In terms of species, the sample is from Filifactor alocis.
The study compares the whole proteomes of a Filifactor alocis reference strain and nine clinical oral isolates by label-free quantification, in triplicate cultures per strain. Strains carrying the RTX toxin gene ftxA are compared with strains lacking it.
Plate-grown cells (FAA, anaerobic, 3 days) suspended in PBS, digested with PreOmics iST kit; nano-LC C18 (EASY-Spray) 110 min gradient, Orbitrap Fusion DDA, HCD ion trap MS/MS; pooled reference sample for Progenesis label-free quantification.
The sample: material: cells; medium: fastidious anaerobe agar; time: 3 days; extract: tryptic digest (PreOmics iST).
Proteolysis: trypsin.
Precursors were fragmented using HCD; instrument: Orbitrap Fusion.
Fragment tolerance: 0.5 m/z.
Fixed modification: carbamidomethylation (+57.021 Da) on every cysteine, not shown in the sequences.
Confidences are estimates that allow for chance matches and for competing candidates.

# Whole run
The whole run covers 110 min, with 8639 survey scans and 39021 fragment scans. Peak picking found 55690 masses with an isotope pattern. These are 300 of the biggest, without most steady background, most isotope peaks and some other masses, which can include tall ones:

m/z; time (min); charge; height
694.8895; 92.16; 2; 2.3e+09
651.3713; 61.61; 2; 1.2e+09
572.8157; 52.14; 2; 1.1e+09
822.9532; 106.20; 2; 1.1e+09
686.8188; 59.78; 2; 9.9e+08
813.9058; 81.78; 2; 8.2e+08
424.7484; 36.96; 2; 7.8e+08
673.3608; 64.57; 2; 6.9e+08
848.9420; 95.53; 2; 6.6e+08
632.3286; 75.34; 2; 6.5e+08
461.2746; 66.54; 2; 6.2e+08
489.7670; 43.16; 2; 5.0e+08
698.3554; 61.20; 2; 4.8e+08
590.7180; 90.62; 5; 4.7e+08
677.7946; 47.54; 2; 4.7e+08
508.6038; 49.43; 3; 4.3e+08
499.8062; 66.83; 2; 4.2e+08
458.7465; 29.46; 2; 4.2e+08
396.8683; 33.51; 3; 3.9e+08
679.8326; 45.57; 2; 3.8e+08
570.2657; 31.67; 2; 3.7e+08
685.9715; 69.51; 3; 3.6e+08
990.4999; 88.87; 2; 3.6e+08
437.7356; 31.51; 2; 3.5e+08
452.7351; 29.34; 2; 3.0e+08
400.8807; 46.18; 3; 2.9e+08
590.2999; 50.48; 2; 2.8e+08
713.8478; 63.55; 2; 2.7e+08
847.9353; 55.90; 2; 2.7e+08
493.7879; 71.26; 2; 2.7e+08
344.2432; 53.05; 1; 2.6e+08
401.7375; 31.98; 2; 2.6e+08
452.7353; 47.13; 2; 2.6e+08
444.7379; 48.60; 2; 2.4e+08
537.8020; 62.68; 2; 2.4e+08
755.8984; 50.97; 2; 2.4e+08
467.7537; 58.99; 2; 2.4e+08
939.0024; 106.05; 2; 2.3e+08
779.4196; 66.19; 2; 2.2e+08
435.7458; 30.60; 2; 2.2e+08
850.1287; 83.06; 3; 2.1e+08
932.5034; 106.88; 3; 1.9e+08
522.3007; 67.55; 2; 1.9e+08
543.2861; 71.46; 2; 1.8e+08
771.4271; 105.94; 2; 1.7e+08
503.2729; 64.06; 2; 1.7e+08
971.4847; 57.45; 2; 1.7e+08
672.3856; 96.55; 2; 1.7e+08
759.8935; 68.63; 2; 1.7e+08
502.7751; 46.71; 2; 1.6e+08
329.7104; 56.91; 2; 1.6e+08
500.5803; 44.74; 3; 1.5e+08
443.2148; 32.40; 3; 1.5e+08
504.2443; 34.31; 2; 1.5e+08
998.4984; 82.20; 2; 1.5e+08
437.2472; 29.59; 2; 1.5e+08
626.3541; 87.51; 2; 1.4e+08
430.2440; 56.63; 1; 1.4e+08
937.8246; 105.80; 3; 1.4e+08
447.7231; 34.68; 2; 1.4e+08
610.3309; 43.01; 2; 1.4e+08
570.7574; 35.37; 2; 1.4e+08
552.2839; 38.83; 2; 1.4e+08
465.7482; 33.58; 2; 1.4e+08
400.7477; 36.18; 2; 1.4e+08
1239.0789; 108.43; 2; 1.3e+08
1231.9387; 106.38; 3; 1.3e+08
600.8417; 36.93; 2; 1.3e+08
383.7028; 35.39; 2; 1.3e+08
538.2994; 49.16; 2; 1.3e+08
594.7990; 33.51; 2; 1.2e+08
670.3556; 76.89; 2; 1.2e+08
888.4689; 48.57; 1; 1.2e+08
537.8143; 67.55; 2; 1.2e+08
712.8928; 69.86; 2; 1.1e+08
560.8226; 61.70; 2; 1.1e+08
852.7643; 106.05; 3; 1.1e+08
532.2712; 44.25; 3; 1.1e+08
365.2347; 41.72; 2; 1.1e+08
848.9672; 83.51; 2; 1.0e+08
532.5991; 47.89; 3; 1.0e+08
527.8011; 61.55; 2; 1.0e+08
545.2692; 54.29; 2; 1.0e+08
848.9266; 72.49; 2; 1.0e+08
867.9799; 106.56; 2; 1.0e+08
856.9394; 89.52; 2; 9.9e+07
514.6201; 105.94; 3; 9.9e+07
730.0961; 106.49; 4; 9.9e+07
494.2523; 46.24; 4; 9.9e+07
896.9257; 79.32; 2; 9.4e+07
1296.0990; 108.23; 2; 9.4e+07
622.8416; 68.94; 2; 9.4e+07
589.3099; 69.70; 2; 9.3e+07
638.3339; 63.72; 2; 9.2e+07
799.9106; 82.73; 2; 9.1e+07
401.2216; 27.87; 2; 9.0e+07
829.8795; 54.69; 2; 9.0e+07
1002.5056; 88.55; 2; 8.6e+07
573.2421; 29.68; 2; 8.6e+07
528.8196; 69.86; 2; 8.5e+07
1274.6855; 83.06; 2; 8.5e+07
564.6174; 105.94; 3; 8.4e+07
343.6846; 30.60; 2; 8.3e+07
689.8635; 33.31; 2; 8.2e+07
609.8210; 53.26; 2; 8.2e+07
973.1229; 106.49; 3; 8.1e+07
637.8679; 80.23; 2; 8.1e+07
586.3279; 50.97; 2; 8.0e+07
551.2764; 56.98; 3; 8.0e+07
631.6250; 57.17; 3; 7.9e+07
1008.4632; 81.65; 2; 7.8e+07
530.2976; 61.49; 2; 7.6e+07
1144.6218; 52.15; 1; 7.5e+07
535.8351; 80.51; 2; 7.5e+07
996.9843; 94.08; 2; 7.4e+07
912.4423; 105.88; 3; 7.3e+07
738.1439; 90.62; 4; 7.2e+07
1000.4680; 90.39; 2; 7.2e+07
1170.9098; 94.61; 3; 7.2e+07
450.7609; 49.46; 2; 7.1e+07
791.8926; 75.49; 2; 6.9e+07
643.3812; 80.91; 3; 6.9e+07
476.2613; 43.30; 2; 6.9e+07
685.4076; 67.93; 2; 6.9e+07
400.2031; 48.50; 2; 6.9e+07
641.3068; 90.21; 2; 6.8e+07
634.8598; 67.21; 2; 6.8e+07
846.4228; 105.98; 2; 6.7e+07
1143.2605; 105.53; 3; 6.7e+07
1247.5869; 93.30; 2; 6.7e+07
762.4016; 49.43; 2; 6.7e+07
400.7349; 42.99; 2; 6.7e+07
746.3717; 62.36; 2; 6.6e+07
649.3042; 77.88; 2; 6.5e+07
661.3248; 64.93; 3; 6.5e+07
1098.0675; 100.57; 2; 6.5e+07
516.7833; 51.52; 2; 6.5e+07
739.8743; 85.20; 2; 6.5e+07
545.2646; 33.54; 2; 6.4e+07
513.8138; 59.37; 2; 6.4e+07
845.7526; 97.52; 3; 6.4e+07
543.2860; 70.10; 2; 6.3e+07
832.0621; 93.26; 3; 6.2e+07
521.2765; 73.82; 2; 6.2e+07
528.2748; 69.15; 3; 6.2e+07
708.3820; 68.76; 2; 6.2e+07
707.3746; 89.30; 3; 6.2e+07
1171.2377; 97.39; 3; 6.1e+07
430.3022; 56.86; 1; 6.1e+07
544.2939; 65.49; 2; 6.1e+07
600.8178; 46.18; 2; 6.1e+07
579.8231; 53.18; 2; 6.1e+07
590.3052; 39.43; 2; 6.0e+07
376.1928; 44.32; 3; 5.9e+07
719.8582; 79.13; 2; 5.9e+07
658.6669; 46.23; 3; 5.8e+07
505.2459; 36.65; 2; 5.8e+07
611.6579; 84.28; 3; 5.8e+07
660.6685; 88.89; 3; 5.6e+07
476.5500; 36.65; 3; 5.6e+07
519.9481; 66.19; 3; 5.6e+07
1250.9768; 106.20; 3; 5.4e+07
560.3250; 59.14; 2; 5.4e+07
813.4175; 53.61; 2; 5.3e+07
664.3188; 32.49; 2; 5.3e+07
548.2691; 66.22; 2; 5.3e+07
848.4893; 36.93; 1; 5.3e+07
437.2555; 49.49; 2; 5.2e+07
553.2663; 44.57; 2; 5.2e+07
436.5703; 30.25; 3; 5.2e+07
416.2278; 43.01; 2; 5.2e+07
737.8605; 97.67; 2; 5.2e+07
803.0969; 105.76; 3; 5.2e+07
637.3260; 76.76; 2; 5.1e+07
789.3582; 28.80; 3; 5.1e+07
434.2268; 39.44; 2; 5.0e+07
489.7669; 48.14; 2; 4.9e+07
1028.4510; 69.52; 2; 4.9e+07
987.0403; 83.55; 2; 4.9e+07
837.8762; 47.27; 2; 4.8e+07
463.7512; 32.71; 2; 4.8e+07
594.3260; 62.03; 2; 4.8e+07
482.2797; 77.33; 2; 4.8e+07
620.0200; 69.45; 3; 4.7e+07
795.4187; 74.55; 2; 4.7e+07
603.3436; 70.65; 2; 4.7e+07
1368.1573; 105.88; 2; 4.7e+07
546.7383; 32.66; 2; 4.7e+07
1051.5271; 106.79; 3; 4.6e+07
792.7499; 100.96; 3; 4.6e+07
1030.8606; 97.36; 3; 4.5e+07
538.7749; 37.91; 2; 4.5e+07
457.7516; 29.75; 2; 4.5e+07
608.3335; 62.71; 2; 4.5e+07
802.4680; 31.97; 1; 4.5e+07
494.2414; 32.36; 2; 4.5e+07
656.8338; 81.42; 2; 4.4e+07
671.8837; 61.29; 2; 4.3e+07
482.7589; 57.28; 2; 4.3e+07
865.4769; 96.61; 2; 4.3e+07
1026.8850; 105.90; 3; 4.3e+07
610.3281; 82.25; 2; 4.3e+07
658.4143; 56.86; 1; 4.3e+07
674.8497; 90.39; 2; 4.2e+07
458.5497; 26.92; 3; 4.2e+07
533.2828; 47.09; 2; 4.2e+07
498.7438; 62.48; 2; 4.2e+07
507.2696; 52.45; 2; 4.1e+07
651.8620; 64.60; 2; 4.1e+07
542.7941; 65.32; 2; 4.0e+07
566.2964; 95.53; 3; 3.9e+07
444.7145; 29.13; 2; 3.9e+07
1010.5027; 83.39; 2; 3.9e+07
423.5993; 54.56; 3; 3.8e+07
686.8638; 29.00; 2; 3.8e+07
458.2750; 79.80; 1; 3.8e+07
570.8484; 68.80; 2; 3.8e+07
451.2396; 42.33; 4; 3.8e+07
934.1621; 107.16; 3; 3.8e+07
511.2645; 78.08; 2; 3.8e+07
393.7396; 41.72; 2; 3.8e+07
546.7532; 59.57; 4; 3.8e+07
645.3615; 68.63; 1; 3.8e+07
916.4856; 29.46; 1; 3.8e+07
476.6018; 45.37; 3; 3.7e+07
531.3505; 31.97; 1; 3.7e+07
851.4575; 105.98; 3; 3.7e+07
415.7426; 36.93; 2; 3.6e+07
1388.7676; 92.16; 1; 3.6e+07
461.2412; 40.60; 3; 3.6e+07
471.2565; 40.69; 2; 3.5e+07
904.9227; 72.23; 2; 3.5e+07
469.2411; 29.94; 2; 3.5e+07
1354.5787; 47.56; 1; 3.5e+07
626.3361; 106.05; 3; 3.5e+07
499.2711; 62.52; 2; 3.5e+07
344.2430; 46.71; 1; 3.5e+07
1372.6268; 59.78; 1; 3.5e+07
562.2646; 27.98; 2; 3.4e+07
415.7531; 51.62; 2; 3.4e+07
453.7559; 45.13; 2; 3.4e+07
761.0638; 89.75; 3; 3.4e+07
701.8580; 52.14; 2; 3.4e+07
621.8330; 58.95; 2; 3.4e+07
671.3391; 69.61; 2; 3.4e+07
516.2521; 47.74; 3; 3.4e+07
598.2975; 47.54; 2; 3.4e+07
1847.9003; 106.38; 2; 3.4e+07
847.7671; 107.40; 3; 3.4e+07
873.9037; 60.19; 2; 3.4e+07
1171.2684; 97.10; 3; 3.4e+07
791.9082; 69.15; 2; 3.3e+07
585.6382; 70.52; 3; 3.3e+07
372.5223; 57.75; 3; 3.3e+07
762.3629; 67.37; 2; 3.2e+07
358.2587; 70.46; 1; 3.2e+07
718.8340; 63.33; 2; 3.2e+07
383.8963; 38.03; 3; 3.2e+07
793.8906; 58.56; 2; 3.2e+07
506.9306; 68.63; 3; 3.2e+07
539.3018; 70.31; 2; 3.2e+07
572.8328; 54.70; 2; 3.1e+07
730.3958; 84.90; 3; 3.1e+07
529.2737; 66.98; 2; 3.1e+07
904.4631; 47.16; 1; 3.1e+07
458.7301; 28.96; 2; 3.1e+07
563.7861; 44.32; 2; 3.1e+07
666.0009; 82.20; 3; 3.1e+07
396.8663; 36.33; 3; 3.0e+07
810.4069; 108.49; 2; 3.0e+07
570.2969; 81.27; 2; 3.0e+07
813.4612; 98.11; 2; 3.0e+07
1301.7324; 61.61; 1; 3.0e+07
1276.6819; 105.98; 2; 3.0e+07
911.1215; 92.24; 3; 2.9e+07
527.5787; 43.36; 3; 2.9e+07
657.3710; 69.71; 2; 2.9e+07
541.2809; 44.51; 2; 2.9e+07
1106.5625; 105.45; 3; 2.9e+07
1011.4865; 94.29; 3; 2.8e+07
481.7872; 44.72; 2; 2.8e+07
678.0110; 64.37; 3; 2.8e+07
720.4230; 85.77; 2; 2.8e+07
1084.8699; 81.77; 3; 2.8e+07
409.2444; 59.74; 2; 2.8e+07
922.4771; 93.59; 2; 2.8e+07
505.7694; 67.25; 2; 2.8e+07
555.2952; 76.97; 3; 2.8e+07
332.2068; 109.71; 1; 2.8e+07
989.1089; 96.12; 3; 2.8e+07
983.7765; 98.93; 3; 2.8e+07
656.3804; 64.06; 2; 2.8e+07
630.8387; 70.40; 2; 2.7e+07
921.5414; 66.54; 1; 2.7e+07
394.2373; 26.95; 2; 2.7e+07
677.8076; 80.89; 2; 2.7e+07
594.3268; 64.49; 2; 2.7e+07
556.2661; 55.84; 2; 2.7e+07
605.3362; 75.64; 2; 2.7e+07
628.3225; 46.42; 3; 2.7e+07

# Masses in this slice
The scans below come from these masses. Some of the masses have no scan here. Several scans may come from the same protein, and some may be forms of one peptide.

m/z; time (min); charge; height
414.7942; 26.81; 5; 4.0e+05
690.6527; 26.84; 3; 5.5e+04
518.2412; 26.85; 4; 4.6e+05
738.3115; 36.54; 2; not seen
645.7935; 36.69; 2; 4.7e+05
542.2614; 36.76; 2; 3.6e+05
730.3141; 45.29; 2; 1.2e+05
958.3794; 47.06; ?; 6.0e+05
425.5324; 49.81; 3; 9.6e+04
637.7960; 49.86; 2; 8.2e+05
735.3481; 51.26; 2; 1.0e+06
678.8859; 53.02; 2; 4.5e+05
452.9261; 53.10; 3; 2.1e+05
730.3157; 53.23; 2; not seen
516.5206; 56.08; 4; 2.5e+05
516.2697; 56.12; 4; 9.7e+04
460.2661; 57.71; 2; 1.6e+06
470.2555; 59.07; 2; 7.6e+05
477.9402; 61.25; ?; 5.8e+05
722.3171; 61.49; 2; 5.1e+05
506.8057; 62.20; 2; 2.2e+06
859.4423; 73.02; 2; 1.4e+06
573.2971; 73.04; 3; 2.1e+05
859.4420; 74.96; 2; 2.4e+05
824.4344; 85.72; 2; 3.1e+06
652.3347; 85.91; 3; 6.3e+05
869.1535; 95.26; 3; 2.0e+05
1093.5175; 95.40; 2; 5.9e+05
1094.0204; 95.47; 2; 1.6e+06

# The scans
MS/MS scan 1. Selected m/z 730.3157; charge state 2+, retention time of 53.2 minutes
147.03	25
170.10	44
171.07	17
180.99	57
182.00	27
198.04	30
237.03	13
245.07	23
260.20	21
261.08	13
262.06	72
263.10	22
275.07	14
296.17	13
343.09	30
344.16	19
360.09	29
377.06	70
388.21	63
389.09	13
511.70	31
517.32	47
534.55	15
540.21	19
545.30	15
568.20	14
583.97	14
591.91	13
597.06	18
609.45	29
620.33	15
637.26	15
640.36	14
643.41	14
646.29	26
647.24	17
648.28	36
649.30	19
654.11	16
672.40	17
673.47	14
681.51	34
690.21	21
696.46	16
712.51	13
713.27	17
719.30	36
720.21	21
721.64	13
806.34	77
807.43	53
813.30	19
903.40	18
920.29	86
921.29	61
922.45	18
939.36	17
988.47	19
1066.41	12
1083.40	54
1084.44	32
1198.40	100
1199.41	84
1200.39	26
Matched peaks:
mz,ion
147.03,y1
245.07,b2-NH3
260.20,y2
262.06,b2
360.09,b3-NH3 or y7^2
377.06,b3
388.21,y4
389.09,y4+i
517.32,y5
540.21,b4
648.28,y6
649.30,y6+i
654.11,b5
719.30,y7
720.21,y7+i
806.34,y8
903.40,y9-NH3
920.29,y9
921.29,y9+i
1066.41,y10-NH3
1083.40,y10
1084.44,y10+i
1198.40,y11
1199.41,y11+i
Top hit: NM(+15.99)DYNSAMEGALK
Certainty: near certain, 99%
Other possibilities: none found
From: Glutamine--fructose-6-phosphate aminotransferase [isomerizing] (glmS, D6GSZ2)

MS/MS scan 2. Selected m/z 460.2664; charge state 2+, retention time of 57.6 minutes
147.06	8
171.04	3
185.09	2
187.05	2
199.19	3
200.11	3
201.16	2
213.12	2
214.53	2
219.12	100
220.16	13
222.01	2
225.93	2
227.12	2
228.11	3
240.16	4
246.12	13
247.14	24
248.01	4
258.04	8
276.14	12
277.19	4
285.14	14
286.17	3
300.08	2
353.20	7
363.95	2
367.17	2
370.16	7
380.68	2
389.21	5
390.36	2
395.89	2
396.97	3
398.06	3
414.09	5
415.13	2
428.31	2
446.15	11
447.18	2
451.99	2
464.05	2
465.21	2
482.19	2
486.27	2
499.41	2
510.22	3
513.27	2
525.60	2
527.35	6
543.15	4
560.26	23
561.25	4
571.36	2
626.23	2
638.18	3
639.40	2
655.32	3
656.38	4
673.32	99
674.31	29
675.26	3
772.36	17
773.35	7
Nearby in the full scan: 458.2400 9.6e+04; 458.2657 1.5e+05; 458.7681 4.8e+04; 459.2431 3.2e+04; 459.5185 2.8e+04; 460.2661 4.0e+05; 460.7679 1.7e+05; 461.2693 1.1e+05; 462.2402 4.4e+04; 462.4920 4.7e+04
Matched peaks:
mz,ion
147.06,y1
219.12,a2
247.14,b2
258.04,y2-H2O
276.14,y2
389.21,y3
390.36,y3+i
446.15,y4
447.18,y4+i
513.27,b5-H2O
560.26,y5
561.25,y5+i
655.32,y6-H2O
656.38,y6-NH3
673.32,y6
674.31,y6+i
772.36,y7
Top hit: FVLNGLEK
Certainty: near certain, 99%
Other possibilities: none found
From: Glutamine--fructose-6-phosphate aminotransferase [isomerizing] (glmS, D6GSZ2)

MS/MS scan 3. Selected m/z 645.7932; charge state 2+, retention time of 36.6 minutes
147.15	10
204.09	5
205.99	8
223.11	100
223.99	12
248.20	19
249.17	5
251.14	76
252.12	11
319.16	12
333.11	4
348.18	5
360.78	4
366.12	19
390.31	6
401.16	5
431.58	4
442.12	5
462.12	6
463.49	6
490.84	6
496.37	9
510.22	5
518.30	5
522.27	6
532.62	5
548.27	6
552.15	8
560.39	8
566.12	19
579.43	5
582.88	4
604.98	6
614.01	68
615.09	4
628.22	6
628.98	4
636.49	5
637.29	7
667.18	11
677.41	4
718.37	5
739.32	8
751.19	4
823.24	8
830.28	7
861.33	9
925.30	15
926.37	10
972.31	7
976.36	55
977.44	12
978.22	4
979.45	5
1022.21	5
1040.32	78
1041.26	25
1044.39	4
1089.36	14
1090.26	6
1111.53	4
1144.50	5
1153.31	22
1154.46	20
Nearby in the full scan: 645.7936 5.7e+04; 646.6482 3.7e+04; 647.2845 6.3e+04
Matched peaks:
mz,ion
147.15,y1
223.11,a2
248.20,y2
251.14,b2
319.16,y3
348.18,b3-H2O
366.12,b3
390.31,y4
552.15,b4
667.18,b5
739.32,y7
925.30,y8
926.37,y8+i
972.31,b8
1040.32,y9
1041.26,y9+i
1144.50,b10
1153.31,y10
Top hit: HIDWDM(+15.99)SAATK
Certainty: near certain, 99%
Other possibilities: none found
From: Glutamine--fructose-6-phosphate aminotransferase [isomerizing] (glmS, D6GSZ2)

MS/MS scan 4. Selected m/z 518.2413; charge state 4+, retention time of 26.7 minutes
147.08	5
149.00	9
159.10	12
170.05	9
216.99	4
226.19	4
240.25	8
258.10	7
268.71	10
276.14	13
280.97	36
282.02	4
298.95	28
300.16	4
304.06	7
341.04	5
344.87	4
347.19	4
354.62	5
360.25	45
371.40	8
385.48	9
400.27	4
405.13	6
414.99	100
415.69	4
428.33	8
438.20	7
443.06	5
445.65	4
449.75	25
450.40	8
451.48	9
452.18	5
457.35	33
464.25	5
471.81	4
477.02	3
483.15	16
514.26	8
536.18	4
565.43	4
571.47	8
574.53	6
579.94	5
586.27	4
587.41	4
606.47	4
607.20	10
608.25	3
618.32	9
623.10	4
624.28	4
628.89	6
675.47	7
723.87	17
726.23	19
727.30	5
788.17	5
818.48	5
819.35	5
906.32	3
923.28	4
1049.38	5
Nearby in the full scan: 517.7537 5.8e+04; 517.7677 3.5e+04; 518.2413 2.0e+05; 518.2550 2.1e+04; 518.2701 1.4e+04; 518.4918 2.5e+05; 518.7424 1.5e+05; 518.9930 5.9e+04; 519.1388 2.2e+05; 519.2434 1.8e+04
Matched peaks:
mz,ion
147.08,y1
159.10,W immonium
276.14,y2
483.15,y13^3
571.47,y16^3
574.53,y10^2
624.28,b6
675.47,y12^2
723.87,y13^2
726.23,y6
727.30,y6+i
923.28,b9
Top hit: WATHGAPSDVNAHPHTDEK
Certainty: near certain, 99%
Other possibilities: none found
From: Glutamine--fructose-6-phosphate aminotransferase [isomerizing] (glmS, D6GSZ2)

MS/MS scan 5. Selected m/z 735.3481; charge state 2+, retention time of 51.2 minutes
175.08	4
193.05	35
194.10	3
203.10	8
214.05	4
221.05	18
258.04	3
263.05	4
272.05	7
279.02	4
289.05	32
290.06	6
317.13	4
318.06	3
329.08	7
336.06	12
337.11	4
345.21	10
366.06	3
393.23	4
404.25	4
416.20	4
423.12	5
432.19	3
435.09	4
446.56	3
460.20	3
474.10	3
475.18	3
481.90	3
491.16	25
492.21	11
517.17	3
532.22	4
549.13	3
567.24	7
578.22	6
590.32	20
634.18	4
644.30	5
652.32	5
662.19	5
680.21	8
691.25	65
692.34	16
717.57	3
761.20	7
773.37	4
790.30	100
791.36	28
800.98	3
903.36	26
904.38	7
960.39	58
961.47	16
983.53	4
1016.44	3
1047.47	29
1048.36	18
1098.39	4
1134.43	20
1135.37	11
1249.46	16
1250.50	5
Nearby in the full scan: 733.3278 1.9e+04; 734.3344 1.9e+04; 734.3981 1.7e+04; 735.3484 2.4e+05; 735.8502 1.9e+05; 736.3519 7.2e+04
Matched peaks:
mz,ion
175.08,y1
193.05,a2
203.10,b2-H2O
221.05,b2
272.05,y2-NH3
289.05,y2
336.06,b3
404.25,y3
423.12,b4
474.10,y4-NH3
491.16,y4
492.21,y4+i
549.13,b6-H2O
567.24,b6
590.32,y5
662.19,b7-H2O
680.21,b7
691.25,y6
692.34,y6+i
761.20,b8-H2O
773.37,y7-NH3
790.30,y7
791.36,y7+i
903.36,y8
904.38,y8+i
960.39,y9
961.47,y9+i
1047.47,y10
1134.43,y11
1135.37,y11+i
1249.46,y12
1250.50,y12+i
Top hit: GYDSSGIVTVSDNR
Certainty: near certain, 99%
Other possibilities: none found
From: Glutamine--fructose-6-phosphate aminotransferase [isomerizing] (glmS, D6GSZ2)

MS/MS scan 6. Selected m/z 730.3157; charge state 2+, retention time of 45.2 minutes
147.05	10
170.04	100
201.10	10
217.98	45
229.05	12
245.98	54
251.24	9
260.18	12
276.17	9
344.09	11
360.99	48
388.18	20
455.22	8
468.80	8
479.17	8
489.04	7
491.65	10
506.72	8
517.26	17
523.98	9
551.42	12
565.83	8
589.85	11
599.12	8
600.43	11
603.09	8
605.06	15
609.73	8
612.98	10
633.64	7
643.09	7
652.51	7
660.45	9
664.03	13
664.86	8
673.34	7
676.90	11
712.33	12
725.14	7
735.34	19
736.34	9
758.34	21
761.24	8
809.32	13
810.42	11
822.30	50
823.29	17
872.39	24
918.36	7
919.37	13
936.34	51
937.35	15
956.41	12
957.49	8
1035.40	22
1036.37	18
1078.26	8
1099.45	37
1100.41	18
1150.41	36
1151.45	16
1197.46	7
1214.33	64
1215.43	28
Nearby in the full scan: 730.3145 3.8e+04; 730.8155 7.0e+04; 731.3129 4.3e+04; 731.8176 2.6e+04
Same precursor as scan 1, but 8 min earlier. A modification may sit on another residue here, which would move the fragments between the two sites. The peaks in common include that scan's y1, y2, y4 and y5.
Matched peaks:
mz,ion
147.05,y1
217.98,a2
229.05,b2-NH3
245.98,b2
260.18,y2
344.09,b3-NH3
360.99,b3
388.18,y4
468.80,y9^2
517.26,y5
523.98,b4
673.34,y12^2
725.14,b6
735.34,y7
736.34,y7+i
822.30,y8
823.29,y8+i
918.36,y9-H2O
919.37,y9-NH3
936.34,y9
937.35,y9+i
1099.45,y10
1100.41,y10+i
1197.46,y11-NH3
1214.33,y11
1215.43,y11+i
Top hit: NMDYNSAM(+15.99)EGALK
Certainty: near certain, 99%
Other possibilities: none found
From: Glutamine--fructose-6-phosphate aminotransferase [isomerizing] (glmS, D6GSZ2)

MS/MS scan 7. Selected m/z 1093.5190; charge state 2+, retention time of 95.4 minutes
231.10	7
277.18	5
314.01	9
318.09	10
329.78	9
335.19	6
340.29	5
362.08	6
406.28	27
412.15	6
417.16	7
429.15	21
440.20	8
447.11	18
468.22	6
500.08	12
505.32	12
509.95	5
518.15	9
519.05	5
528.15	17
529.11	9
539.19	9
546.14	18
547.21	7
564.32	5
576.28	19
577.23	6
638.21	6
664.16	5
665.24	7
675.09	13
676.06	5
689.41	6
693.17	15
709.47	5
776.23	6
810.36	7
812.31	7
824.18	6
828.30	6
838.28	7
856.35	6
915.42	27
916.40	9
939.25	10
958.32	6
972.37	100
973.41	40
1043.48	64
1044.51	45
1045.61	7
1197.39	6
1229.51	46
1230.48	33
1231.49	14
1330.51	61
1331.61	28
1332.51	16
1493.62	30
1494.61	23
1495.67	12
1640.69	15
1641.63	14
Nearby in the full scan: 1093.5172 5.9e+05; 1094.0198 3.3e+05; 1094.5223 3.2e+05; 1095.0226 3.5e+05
Matched peaks:
mz,ion
231.10,y2-NH3
314.01,b3-H2O
318.09,y3-NH3
335.19,y3
406.28,y4
429.15,b4-H2O
447.11,b4
505.32,y5
518.15,a5
528.15,b5-H2O
546.14,b5
547.21,b5+i
576.28,y6
577.23,y6+i
665.24,a6
675.09,b6-H2O
676.06,b6-H2O+i
689.41,y7
693.17,b6
828.30,a7
838.28,b7-H2O
856.35,b7
915.42,y9
916.40,y9+i
939.25,b8-H2O
972.37,y10
973.41,y10+i
1043.48,y11
1044.51,y11+i
1197.39,b10-NH3
1229.51,y12
1230.48,y12+i
1330.51,y13
1331.61,y13+i
1493.62,y14
1494.61,y14+i
1640.69,y15
1641.63,y15+i
Top hit: ESDDVFYTWAGPEIAVASTK
Certainty: near certain, 99%
Other possibilities: none found
From: Glutamine--fructose-6-phosphate aminotransferase [isomerizing] (glmS, D6GSZ2)

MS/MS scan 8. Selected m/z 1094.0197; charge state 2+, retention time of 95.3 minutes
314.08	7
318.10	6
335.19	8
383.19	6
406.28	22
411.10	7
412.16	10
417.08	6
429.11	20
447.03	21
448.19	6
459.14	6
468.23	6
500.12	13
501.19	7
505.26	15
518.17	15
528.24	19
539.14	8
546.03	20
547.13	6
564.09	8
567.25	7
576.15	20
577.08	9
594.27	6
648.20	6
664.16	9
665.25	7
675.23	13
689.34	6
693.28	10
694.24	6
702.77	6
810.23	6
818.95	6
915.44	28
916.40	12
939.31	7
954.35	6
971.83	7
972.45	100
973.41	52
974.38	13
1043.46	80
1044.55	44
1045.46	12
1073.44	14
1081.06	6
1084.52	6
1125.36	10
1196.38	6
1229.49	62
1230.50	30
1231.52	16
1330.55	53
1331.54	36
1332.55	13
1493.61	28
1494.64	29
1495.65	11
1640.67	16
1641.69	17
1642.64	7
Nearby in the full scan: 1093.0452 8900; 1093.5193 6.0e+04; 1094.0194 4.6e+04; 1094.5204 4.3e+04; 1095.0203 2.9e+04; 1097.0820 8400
Matched peaks:
mz,ion
314.08,b3-H2O
318.10,y3-NH3
335.19,y3
406.28,y4
429.11,b4-H2O
447.03,b4
448.19,b4+i
505.26,y5
518.17,a5
546.03,b5
547.13,b5+i
576.15,y6
577.08,y6+i
675.23,b6-H2O
689.34,y7
693.28,b6
915.44,y9
916.40,y9+i
939.31,b8-H2O
954.35,y10-H2O
972.45,y10
973.41,y10+i
1043.46,y11
1044.55,y11+i
1084.52,precursor-H2O^2
1125.36,b9-H2O
1196.38,b10-H2O
1229.49,y12
1230.50,y12+i
1330.55,y13
1331.54,y13+i
1493.61,y14
1494.64,y14+i
1640.67,y15
1641.69,y15+i
Top hit: ESDDVFYTWAGPEIAVASTK with an M+1 precursor
Certainty: near certain, 99%
Other possibilities: none found
From: Glutamine--fructose-6-phosphate aminotransferase [isomerizing] (glmS, D6GSZ2)

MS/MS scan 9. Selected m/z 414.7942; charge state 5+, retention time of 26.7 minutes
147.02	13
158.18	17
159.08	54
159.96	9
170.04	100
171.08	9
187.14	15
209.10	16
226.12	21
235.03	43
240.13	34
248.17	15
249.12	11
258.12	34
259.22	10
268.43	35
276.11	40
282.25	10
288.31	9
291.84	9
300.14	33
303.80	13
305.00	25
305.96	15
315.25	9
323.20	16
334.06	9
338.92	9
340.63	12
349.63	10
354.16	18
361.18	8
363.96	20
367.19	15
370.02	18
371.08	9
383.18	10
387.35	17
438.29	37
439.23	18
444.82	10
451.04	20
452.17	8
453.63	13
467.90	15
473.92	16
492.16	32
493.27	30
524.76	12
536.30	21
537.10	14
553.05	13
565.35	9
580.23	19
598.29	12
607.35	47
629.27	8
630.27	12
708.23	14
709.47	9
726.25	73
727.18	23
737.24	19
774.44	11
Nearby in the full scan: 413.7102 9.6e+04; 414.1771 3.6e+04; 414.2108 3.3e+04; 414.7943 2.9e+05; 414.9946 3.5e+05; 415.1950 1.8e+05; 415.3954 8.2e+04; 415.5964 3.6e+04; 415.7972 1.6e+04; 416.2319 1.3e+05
Same neutral mass as scan 4, in a different charge state and at about the same time. The peaks in common include that scan's y1, y2 and y6.
Matched peaks:
mz,ion
147.02,y1
159.08,W immonium
258.12,b2
276.11,y2
361.18,b7^2
492.16,y4
524.76,y9^2
629.27,y5
726.25,y6
727.18,y6+i
Top hit: WATHGAPSDVNAHPHTDEK
Certainty: near certain, 99%
Other possibilities: none found
From: Glutamine--fructose-6-phosphate aminotransferase [isomerizing] (glmS, D6GSZ2)

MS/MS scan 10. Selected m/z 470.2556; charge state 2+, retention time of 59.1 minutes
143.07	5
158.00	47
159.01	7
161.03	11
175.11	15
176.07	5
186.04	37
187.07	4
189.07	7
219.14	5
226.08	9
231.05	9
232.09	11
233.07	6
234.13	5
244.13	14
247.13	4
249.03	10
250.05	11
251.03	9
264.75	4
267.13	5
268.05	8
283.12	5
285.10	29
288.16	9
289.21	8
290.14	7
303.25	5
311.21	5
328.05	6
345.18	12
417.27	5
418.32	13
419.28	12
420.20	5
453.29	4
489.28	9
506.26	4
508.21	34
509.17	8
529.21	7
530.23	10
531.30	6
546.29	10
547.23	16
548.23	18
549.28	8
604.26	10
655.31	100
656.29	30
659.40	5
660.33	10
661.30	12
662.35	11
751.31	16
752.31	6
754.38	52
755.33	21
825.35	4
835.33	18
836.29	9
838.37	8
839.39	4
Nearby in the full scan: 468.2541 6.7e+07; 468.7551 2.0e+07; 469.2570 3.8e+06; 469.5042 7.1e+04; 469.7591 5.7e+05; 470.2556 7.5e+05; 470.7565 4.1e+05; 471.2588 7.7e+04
Matched peaks:
mz,ion
158.00,a2
175.11,y1
186.04,b2
232.09,y2
267.13,b3-H2O
268.05,b3-NH3
285.10,b3
345.18,y3
508.21,y4
509.17,y4+i
655.31,y5
656.29,y5+i
754.38,y6
755.33,y6+i
825.35,y7
Top hit: NAVFYLGR
Certainty: near certain, 99%
Other possibilities: none found
From: Glutamine--fructose-6-phosphate aminotransferase [isomerizing] (glmS, D6GSZ2)

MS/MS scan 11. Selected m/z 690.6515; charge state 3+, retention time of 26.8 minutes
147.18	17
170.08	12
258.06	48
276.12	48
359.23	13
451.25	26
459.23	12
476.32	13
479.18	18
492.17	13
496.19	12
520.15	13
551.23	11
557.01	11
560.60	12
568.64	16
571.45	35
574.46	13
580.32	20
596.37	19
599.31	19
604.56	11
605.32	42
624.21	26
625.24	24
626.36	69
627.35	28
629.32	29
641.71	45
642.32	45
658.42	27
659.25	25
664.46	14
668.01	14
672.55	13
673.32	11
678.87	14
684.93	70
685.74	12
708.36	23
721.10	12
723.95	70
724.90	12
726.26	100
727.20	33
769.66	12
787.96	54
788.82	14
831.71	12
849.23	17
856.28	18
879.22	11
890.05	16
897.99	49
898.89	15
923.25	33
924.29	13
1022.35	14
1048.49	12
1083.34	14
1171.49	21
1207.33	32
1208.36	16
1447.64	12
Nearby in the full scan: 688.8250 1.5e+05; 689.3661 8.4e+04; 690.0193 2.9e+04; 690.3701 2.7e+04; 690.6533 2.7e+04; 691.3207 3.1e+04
Same neutral mass as scan 9, in a different charge state and at about the same time. The peaks in common include that scan's b2, y1, y2, y4, y5 and y6.
Matched peaks:
mz,ion
147.18,y1
258.06,b2
276.12,y2
359.23,b3
492.17,y4
496.19,b4
568.64,b11^2
571.45,y16^3
574.46,y10^2
605.32,y17^3
624.21,b6
629.32,y5
642.32,b18^3
684.93,precursor-H2O^3
708.36,y6-H2O
723.95,y13^2
726.26,y6
727.20,y6+i
787.96,y15^2
856.28,y16^2
897.99,b17^2
923.25,b9
924.29,b9+i
1022.35,b10
1048.49,y9
Top hit: WATHGAPSDVNAHPHTDEK
Certainty: near certain, 99%
Other possibilities: none found
From: Glutamine--fructose-6-phosphate aminotransferase [isomerizing] (glmS, D6GSZ2)

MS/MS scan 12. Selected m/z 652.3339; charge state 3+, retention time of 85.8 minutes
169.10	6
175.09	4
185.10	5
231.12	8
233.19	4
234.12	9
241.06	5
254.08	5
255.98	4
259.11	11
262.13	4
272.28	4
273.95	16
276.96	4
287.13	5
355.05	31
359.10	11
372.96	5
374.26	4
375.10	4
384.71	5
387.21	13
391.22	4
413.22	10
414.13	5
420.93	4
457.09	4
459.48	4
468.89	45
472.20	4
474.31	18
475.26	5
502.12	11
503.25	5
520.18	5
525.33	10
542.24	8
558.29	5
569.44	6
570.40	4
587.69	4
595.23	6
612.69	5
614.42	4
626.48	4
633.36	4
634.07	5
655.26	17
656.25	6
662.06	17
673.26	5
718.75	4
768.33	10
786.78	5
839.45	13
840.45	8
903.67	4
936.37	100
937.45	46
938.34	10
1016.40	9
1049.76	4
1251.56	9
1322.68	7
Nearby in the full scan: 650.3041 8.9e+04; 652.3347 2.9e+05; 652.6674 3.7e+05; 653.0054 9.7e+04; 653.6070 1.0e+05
Matched peaks:
mz,ion
175.09,y1
231.12,a2
241.06,b2-H2O
259.11,b2
355.05,b3-H2O
372.96,b3
384.71,y6^2
413.22,y3
468.89,y8^2
502.12,b4-H2O
520.18,b4
525.33,y9^2
542.24,y4
626.48,y11^2
633.36,b5
655.26,y5
656.25,y5+i
662.06,y12^2
768.33,y6
839.45,y7
936.37,y8
937.45,y8+i
1251.56,y11
1322.68,y12
Top hit: EENFIASDIPAILEHTR
Certainty: near certain, 99%
Other possibilities: none found
From: Glutamine--fructose-6-phosphate aminotransferase [isomerizing] (glmS, D6GSZ2)

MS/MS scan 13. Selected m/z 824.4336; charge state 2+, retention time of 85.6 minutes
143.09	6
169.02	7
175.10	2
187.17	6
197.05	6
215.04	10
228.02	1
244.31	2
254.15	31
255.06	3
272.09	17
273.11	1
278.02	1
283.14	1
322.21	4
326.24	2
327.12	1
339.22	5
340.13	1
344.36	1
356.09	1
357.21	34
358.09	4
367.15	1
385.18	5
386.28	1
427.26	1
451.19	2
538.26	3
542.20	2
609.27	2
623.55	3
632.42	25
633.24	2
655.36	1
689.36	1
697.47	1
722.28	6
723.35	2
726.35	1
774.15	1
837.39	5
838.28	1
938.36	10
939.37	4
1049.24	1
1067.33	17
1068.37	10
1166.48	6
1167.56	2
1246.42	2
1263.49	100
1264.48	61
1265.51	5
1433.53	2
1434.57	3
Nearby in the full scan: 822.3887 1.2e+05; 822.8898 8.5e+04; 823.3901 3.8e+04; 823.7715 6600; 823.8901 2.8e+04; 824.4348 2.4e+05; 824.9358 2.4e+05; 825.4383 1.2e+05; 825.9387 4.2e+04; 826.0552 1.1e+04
Matched peaks:
mz,ion
187.17,a2
197.05,b2-H2O
215.04,b2
254.15,b3-H2O
272.09,b3
322.21,y2
357.21,a4
367.15,b4-H2O
385.18,b4
386.28,b4+i
451.19,y3
538.26,y4
632.42,y11^2
722.28,y6
723.35,y6+i
837.39,y7
838.28,y7+i
938.36,y8
939.37,y8+i
1067.33,y9
1068.37,y9+i
1166.48,y10
1167.56,y10+i
1246.42,y11-NH3
1263.49,y11
1264.48,y11+i
Top hit: LTGIPVETDLASEFR
Certainty: near certain, 99%
Other possibilities: none found
From: Glutamine--fructose-6-phosphate aminotransferase [isomerizing] (glmS, D6GSZ2)

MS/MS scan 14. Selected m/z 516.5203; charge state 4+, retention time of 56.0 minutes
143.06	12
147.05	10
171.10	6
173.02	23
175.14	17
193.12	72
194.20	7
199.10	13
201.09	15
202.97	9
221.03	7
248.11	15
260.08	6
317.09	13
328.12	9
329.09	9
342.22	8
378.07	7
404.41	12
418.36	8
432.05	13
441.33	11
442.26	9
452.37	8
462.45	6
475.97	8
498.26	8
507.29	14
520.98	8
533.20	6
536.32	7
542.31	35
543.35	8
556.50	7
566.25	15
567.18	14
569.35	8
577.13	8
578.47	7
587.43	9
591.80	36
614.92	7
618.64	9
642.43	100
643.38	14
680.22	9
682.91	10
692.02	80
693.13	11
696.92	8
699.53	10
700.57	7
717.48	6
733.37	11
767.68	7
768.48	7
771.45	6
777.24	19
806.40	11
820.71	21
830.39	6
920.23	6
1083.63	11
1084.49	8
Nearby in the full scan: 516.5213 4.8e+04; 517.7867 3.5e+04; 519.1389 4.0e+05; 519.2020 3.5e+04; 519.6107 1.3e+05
Matched peaks:
mz,ion
147.05,y1
193.12,a2
202.97,b2-H2O
221.03,b2
248.11,y2
498.26,y4
542.31,y9^2
614.92,y17^3
642.43,y11^2
680.22,b7
682.91,y12-H2O^2
692.02,y12^2
717.48,b14-H2O^2
777.24,y14^2
820.71,y15^2
1083.63,y9
1084.49,y9+i
Top hit: GYDSSGIVTVSDNRLHLTK with an M+1 precursor
Certainty: near certain, 99%
Other possibilities: none found
From: Glutamine--fructose-6-phosphate aminotransferase [isomerizing] (glmS, D6GSZ2)

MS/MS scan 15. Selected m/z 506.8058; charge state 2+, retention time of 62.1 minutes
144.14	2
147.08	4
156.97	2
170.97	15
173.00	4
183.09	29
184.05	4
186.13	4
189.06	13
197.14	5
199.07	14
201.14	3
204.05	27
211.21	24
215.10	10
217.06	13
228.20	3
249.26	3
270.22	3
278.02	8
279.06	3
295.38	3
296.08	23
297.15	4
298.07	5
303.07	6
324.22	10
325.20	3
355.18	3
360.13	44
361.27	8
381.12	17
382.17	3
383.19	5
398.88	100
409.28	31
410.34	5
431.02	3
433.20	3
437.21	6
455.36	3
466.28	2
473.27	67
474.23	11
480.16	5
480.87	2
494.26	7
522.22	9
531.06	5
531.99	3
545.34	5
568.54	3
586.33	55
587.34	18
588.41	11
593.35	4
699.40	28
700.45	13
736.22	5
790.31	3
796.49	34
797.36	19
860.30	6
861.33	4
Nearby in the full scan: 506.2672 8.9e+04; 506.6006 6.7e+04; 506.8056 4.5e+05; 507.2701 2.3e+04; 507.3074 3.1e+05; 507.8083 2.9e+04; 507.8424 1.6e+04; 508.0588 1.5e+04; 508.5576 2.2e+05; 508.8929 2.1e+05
Matched peaks:
mz,ion
147.08,y1
186.13,y2-H2O
189.06,a2
199.07,b2-H2O
204.05,y2
217.06,b2
296.08,b3-H2O
303.07,y3
360.13,y4
361.27,y4+i
398.88,y8^2
409.28,b4-H2O
410.34,b4-H2O+i
473.27,y5
474.23,y5+i
522.22,b5-H2O
586.33,y6
587.34,y6+i
699.40,y7
700.45,y7+i
796.49,y8
797.36,y8+i
Top hit: ESPLIIGVGK
Certainty: near certain, 99%
Other possibilities: none found
From: Glutamine--fructose-6-phosphate aminotransferase [isomerizing] (glmS, D6GSZ2)

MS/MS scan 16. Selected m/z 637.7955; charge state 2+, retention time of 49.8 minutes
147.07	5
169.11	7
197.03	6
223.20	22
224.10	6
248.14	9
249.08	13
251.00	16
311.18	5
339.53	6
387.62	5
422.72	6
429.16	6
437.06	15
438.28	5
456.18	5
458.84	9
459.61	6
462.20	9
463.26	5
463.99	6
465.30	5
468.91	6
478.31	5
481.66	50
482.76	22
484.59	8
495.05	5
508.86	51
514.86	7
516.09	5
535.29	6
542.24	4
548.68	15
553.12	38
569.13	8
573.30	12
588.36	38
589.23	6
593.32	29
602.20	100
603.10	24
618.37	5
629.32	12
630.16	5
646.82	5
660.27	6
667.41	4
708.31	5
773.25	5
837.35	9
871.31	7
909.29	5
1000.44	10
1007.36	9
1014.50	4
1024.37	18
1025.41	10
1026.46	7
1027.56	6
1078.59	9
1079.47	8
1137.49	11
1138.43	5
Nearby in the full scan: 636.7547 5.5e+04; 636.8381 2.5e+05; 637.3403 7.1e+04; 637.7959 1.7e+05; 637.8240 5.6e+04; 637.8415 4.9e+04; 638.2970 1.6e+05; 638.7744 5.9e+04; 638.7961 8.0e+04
Against scan 3, this peptide measures about 16.00 Da lighter. The peaks in common include scan 3's b2, b5, y1 and y2. Moved by the same mass: that scan's y8 to 909.29, y9 to 1024.37, y10 to 1137.49.
Matched peaks:
mz,ion
147.07,y1
223.20,a2
248.14,y2
251.00,b2
667.41,b5
909.29,y8
1007.36,y9-NH3
1024.37,y9
1025.41,y9+i
1137.49,y10
1138.43,y10+i
Top hit: HIDWDMSAATK
Certainty: very likely, 90%
Other possibilities: none found
From: Glutamine--fructose-6-phosphate aminotransferase [isomerizing] (glmS, D6GSZ2)

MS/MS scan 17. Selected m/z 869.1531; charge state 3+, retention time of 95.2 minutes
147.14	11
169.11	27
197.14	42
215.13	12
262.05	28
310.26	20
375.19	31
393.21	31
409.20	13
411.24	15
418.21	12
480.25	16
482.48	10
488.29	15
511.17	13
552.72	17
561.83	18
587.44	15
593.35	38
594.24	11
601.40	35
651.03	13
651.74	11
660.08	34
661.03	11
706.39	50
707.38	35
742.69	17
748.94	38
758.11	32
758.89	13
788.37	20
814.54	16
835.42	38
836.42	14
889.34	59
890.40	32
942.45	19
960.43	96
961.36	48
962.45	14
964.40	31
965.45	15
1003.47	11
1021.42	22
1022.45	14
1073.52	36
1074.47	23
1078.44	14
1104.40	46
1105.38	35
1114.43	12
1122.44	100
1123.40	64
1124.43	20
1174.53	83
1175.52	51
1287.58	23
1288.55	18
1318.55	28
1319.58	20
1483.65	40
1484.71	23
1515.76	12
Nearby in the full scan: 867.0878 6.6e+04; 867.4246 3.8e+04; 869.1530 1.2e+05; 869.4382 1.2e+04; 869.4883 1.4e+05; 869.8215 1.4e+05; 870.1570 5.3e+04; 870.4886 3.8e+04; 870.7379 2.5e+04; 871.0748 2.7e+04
Matched peaks:
mz,ion
147.14,y1
262.05,y2
375.19,y3
409.20,b4
418.21,b8^2
480.25,b5
488.29,y4
511.17,b10^2
561.83,b11^2
593.35,b6
594.24,b6+i
601.40,b12-H2O^2
651.03,b13-H2O^2
660.08,b13^2 or y6
706.39,b7
742.69,y14^2
788.37,y7
814.54,b16-H2O^2
835.42,b8
836.42,b8+i
889.34,y8
890.40,y8+i
942.45,y9-H2O
960.43,y9
961.36,y9+i
964.40,b9
965.45,b9+i
1003.47,b10-H2O
1021.42,b10
1022.45,b10+i
1073.52,y10
1074.47,y10+i
1104.40,b11-H2O
1105.38,b11-H2O+i
1122.44,b11
1123.40,b11+i
1174.53,y11
1175.52,y11+i
1287.58,y12
1288.55,y12+i
1318.55,b13
1319.58,b13+i
1483.65,y14
1484.71,y14+i
Top hit: HGTIALIEEGTPVITIATQTALLDK
Certainty: near certain, 99%
Other possibilities: none found
From: Glutamine--fructose-6-phosphate aminotransferase [isomerizing] (glmS, D6GSZ2)

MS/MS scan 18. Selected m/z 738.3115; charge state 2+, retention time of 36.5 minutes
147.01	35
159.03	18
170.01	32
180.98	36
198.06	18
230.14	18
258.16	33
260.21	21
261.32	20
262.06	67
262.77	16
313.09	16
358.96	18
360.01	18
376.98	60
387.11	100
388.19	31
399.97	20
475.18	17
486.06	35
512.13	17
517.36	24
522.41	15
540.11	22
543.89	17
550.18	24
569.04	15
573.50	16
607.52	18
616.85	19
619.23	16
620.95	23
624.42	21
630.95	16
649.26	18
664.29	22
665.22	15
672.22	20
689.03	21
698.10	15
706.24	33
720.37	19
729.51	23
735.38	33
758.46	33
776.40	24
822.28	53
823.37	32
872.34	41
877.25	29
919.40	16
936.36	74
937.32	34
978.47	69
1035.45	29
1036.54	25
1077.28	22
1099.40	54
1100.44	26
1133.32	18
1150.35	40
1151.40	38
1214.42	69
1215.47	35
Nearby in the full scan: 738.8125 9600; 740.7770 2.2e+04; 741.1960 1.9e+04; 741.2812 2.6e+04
Compared with scan 1, the neutral mass is about 15.99 Da heavier. Recurring here: scan 1's b2, b3, b4, y1, y2 and y4. Shifted by that mass: that scan's y6 to 664.29, y7 to 735.38, y8 to 822.28, y9 to 936.36, y10 to 1099.40.
Matched peaks:
mz,ion
147.01,y1
260.21,y2
262.06,b2
313.09,y3-H2O
358.96,b3-H2O
360.01,b3-NH3
376.98,b3
388.19,y4
512.13,a4
540.11,b4
550.18,y10^2
664.29,y6
729.51,precursor-H2O^2
735.38,y7
822.28,y8
823.37,y8+i
936.36,y9
937.32,y9+i
1099.40,y10
1100.44,y10+i
1214.42,y11
1215.47,y11+i
Top hit: NM(+15.99)DYNSAM(+15.99)EGALK
Certainty: near certain, 99%
Other possibilities: none found
From: Glutamine--fructose-6-phosphate aminotransferase [isomerizing] (glmS, D6GSZ2)

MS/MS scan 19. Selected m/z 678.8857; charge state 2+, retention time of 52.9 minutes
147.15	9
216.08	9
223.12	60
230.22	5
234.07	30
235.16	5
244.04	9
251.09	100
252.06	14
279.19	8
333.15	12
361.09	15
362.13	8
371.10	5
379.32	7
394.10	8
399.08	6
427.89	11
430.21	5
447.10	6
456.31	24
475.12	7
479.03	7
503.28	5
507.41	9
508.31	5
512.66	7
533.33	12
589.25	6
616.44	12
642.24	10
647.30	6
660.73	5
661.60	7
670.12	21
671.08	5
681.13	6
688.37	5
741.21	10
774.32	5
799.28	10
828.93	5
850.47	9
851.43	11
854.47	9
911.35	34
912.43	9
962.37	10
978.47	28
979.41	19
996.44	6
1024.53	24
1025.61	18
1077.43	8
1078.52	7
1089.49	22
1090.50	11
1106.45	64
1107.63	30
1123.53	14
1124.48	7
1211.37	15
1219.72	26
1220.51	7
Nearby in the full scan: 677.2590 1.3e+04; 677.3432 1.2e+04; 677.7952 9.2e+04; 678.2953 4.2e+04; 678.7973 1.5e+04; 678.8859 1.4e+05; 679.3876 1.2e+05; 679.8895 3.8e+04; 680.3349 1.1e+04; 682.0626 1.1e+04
Matched peaks:
mz,ion
147.15,y1
216.08,y2-H2O
223.12,a2
234.07,y2
251.09,b2
333.15,y3
361.09,b3-H2O
371.10,b7^2
379.32,b3
427.89,b8^2
456.31,b9^2
503.28,y5
512.66,b10^2
616.44,y6
642.24,a6
741.21,b7
850.47,y8
854.47,b8
911.35,b9
912.43,b9+i
978.47,y10
979.41,y10+i
996.44,a10
1024.53,b10
1025.61,b10+i
1089.49,y11-NH3
1090.50,y11-NH3+i
1106.45,y11
1107.63,y11+i
1123.53,b11
1124.48,b11+i
1219.72,y12
Top hit: HLQGAYALGIVSK
Certainty: near certain, 99%
Other possibilities: none found
From: Glutamine--fructose-6-phosphate aminotransferase [isomerizing] (glmS, D6GSZ2)

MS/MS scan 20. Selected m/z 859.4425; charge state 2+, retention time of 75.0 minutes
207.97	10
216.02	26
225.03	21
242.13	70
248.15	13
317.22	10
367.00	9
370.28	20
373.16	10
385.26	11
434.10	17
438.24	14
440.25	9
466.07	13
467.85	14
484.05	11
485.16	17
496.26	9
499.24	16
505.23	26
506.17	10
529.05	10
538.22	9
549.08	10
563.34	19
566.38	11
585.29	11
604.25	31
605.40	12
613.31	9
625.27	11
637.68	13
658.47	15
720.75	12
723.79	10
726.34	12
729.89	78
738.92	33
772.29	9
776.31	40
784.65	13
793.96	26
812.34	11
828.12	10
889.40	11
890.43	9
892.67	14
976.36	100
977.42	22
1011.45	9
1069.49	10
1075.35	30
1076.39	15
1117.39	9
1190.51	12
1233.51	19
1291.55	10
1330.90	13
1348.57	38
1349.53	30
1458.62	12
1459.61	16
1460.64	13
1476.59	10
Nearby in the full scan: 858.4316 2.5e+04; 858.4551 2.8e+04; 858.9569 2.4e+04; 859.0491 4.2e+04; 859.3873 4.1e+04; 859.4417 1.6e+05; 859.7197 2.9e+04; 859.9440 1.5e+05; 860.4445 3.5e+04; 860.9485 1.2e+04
Matched peaks:
mz,ion
225.03,b2-NH3
242.13,b2
248.15,y2
370.28,b3
434.10,y3
485.16,b4
505.23,y4
506.17,y4+i
538.22,y10^2
604.25,y5
605.40,y5+i
625.27,b6-H2O
729.89,y14-H2O^2
738.92,y14^2
776.31,y7
812.34,b8-NH3
889.40,y8
976.36,y9
977.42,y9+i
1075.35,y10
1076.39,y10+i
1233.51,y12
1348.57,y13
1349.53,y13+i
1458.62,y14-H2O
1459.61,y14-NH3
1460.64,y14-NH3+i
1476.59,y14
Top hit: LQQDGTVSLGDVAWTK
Certainty: near certain, 99%
Other possibilities: none found
From: Glutamine--fructose-6-phosphate aminotransferase [isomerizing] (glmS, D6GSZ2)

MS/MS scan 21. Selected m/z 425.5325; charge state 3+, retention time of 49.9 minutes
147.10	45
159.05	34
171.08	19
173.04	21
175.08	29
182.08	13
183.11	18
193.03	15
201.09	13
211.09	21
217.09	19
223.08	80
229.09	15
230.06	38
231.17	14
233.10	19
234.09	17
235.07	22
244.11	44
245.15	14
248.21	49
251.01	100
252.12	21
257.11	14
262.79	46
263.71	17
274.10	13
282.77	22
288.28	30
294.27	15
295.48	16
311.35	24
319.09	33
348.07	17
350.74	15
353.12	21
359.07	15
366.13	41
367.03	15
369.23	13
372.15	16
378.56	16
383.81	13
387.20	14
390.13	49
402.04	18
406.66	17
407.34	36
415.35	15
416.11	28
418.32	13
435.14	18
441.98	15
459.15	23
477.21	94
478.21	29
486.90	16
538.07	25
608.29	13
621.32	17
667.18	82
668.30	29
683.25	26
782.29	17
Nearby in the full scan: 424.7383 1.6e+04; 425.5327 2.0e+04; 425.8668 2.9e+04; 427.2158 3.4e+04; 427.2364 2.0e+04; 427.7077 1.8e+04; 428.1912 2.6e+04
Same neutral mass as scan 16, at another charge and at about the same time. Recurring here: that scan's b2, b5, y1 and y2.
Matched peaks:
mz,ion
147.10,y1
159.05,W immonium
223.08,a2
233.10,b2-H2O
248.21,y2
251.01,b2
319.09,y3
348.07,b3-H2O
366.13,b3
372.15,y4-H2O
390.13,y4
477.21,y5
478.21,y5+i
608.29,y6
667.18,b5
668.30,b5+i
Top hit: HIDWDMSAATK
Certainty: near certain, 99%
Other possibilities: none found
From: Glutamine--fructose-6-phosphate aminotransferase [isomerizing] (glmS, D6GSZ2)

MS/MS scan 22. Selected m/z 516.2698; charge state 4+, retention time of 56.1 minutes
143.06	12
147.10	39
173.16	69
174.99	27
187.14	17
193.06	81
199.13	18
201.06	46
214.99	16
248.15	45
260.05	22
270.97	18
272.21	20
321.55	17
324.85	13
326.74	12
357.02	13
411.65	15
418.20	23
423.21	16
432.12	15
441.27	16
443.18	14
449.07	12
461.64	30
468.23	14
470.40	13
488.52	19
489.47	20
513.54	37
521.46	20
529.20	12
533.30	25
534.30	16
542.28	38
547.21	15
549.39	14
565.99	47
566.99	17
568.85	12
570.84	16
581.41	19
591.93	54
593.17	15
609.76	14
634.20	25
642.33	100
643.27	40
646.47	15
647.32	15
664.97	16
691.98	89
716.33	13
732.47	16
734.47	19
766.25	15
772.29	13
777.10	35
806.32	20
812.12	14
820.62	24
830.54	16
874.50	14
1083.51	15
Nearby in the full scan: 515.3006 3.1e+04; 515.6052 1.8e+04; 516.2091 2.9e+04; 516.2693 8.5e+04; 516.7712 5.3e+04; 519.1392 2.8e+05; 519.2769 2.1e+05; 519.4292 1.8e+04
Matched peaks:
mz,ion
147.10,y1
193.06,a2
248.15,y2
423.21,b4
542.28,y9^2
591.93,y10^2
642.33,y11^2
691.98,y12^2
777.10,y14^2
820.62,y15^2
1083.51,y9
Top hit: GYDSSGIVTVSDNRLHLTK
Certainty: near certain, 99%
Other possibilities: none found
From: Glutamine--fructose-6-phosphate aminotransferase [isomerizing] (glmS, D6GSZ2)

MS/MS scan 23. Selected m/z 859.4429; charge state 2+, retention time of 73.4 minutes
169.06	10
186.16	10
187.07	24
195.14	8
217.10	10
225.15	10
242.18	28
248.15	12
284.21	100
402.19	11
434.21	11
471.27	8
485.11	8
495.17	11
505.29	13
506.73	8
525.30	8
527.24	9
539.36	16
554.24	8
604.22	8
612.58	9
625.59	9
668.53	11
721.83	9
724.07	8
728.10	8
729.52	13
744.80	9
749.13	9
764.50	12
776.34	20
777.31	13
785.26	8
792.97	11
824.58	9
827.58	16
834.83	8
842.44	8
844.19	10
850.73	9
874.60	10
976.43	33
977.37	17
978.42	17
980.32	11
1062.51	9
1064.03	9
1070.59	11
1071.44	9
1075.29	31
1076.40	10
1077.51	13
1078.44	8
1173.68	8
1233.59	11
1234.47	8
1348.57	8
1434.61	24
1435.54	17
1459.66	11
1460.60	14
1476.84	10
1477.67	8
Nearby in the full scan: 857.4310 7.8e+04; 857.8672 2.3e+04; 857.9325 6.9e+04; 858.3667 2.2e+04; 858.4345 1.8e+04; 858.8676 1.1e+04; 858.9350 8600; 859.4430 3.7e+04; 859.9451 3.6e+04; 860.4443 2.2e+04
The same precursor as scan 20, but 2 min earlier. Recurring here: scan 20's y3, y4, y5, y7, y9, y10, y12 and y13.
Matched peaks:
mz,ion
225.15,b2-NH3
242.18,b2
248.15,y2
434.21,y3
485.11,b4
505.29,y4
525.30,b5-NH3
604.22,y5
776.34,y7
976.43,y9
977.37,y9+i
1075.29,y10
1076.40,y10+i
1233.59,y12
1234.47,y12+i
1348.57,y13
1459.66,y14-NH3
Top hit: LQQDGTVSLGDVAWTK
Certainty: near certain, 99%
Other possibilities: none found
From: Glutamine--fructose-6-phosphate aminotransferase [isomerizing] (glmS, D6GSZ2)

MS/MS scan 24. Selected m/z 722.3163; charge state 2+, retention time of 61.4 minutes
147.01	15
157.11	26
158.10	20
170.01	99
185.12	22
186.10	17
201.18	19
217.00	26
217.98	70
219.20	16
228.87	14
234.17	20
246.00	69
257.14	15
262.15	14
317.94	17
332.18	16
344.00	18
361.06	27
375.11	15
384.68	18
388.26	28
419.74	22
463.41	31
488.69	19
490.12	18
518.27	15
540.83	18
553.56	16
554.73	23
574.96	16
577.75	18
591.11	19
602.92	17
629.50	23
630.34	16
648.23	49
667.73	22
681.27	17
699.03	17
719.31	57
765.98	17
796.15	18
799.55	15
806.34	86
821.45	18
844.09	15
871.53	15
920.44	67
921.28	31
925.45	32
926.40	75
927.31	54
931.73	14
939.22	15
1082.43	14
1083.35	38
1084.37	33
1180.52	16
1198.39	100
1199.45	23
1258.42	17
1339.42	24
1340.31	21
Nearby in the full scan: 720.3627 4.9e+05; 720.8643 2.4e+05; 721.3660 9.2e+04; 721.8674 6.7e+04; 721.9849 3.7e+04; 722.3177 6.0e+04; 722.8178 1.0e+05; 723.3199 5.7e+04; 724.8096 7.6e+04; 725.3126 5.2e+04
Compared with scan 1, the neutral mass is about 16.00 Da lighter. Recurring here: scan 1's y1, y4, y6, y7, y8, y9, y10 and y11. Moved by the same mass: scan 1's b2 to 246.00, b3 to 361.06.
Matched peaks:
mz,ion
147.01,y1
217.98,a2
246.00,b2
344.00,b3-NH3
361.06,b3
388.26,y4
648.23,y6
719.31,y7
796.15,b7
806.34,y8
920.44,y9
921.28,y9+i
1083.35,y10
1084.37,y10+i
1198.39,y11
1199.45,y11+i
Top hit: NMDYNSAMEGALK
Certainty: near certain, 98%
Other possibilities: none found
From: Glutamine--fructose-6-phosphate aminotransferase [isomerizing] (glmS, D6GSZ2)

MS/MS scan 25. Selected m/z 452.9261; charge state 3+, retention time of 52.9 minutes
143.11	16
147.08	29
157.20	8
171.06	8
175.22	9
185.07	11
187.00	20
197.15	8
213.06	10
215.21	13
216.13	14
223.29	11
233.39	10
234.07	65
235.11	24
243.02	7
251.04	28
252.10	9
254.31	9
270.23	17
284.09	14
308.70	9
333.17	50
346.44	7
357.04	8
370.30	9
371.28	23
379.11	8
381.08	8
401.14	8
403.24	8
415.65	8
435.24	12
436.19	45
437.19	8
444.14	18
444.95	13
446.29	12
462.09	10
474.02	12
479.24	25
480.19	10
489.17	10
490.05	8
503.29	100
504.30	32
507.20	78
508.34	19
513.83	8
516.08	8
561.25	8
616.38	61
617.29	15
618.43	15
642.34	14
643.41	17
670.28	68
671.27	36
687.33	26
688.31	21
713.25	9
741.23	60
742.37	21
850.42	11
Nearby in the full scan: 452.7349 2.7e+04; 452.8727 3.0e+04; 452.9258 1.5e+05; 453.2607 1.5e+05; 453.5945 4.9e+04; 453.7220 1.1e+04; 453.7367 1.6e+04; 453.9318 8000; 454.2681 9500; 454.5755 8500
The same neutral mass as scan 19, in a different charge state and at about the same time. The peaks in common include that scan's b7, b7^2, y1, y2, y3, y5, y6 and y8.
Matched peaks:
mz,ion
147.08,y1
216.13,y2-H2O
234.07,y2
251.04,b2
254.31,b5^2
308.70,y6^2
333.17,y3
371.28,b7^2
379.11,b3
436.19,b4
437.19,b4+i
446.29,y4
479.24,a5
489.17,b5-H2O
503.29,y5
504.30,y5+i
507.20,b5
508.34,b5+i
616.38,y6
617.29,y6+i
670.28,b6
671.27,b6+i
687.33,y7
741.23,b7
742.37,b7+i
850.42,y8
Top hit: HLQGAYALGIVSK
Certainty: near certain, 99%
Other possibilities: none found
From: Glutamine--fructose-6-phosphate aminotransferase [isomerizing] (glmS, D6GSZ2)

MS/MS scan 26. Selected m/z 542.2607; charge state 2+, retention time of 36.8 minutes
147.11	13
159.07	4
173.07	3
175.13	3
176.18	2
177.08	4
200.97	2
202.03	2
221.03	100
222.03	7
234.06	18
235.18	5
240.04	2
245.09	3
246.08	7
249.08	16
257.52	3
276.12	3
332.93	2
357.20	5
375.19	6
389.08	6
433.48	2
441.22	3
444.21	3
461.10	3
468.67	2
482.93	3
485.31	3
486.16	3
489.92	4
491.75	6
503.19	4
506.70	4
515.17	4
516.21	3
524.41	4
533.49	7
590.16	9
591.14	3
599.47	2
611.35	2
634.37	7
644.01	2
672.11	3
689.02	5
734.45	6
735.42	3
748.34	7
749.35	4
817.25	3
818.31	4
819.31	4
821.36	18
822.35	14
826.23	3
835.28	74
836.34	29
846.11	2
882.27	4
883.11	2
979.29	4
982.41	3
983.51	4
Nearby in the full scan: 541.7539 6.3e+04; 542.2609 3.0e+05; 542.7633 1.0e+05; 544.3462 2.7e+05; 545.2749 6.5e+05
Matched peaks:
mz,ion
147.11,y1
221.03,a2
246.08,y2
249.08,b2
357.20,y3-H2O
375.19,y3
485.31,y4-H2O
503.19,y4
634.37,y5
748.34,y6
749.35,y6+i
818.31,y7-NH3
821.36,b7-NH3
835.28,y7
836.34,y7+i
982.41,y8
Top hit: TFSNMQEVK
Certainty: near certain, 99%
Other possibilities: none found
From: Glutamine--fructose-6-phosphate aminotransferase [isomerizing] (glmS, D6GSZ2)

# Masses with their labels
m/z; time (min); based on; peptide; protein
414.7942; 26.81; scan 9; WATHGAPSDVNAHPHTDEK; glmS
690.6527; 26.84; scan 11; WATHGAPSDVNAHPHTDEK; glmS
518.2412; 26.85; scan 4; WATHGAPSDVNAHPHTDEK; glmS
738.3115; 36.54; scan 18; NM(+15.99)DYNSAM(+15.99)EGALK; glmS
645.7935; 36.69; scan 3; HIDWDM(+15.99)SAATK; glmS
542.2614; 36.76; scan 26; TFSNMQEVK; glmS
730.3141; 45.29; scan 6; NMDYNSAM(+15.99)EGALK; glmS
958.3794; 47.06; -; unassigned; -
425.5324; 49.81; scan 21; HIDWDMSAATK; glmS
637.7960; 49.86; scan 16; HIDWDMSAATK; glmS
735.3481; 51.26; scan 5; GYDSSGIVTVSDNR; glmS
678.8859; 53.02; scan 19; HLQGAYALGIVSK; glmS
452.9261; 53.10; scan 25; HLQGAYALGIVSK; glmS
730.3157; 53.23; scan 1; NM(+15.99)DYNSAMEGALK; glmS
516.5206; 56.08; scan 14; GYDSSGIVTVSDNRLHLTK with an M+1 precursor; glmS
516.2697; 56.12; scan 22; GYDSSGIVTVSDNRLHLTK; glmS
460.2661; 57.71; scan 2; FVLNGLEK; glmS
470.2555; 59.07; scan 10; NAVFYLGR; glmS
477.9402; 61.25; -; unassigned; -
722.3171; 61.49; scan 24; NMDYNSAMEGALK; glmS
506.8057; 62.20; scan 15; ESPLIIGVGK; glmS
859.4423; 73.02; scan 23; LQQDGTVSLGDVAWTK; glmS
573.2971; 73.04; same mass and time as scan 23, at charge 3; LQQDGTVSLGDVAWTK; glmS
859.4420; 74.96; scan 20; LQQDGTVSLGDVAWTK; glmS
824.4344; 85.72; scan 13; LTGIPVETDLASEFR; glmS
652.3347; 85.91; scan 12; EENFIASDIPAILEHTR; glmS
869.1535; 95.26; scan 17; HGTIALIEEGTPVITIATQTALLDK; glmS
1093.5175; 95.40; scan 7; ESDDVFYTWAGPEIAVASTK; glmS
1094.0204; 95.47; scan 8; ESDDVFYTWAGPEIAVASTK with an M+1 precursor; glmS

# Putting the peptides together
- Scans 1, 2, 3, 4, 5, 6, 7, 8, 9, 10, 11, 12, 13, 14, 15, 16, 17, 18, 19, 20, 21, 22, 23, 24, 25 and 26: 15 peptides of Glutamine--fructose-6-phosphate aminotransferase [isomerizing] (glmS, D6GSZ2). These scans cover residues 16-23, 28-46, 74-92, 151-163, 175-201, 235-245, 271-286, 317-331, 383-402, 465-485 and 504-537 of its 608 residues.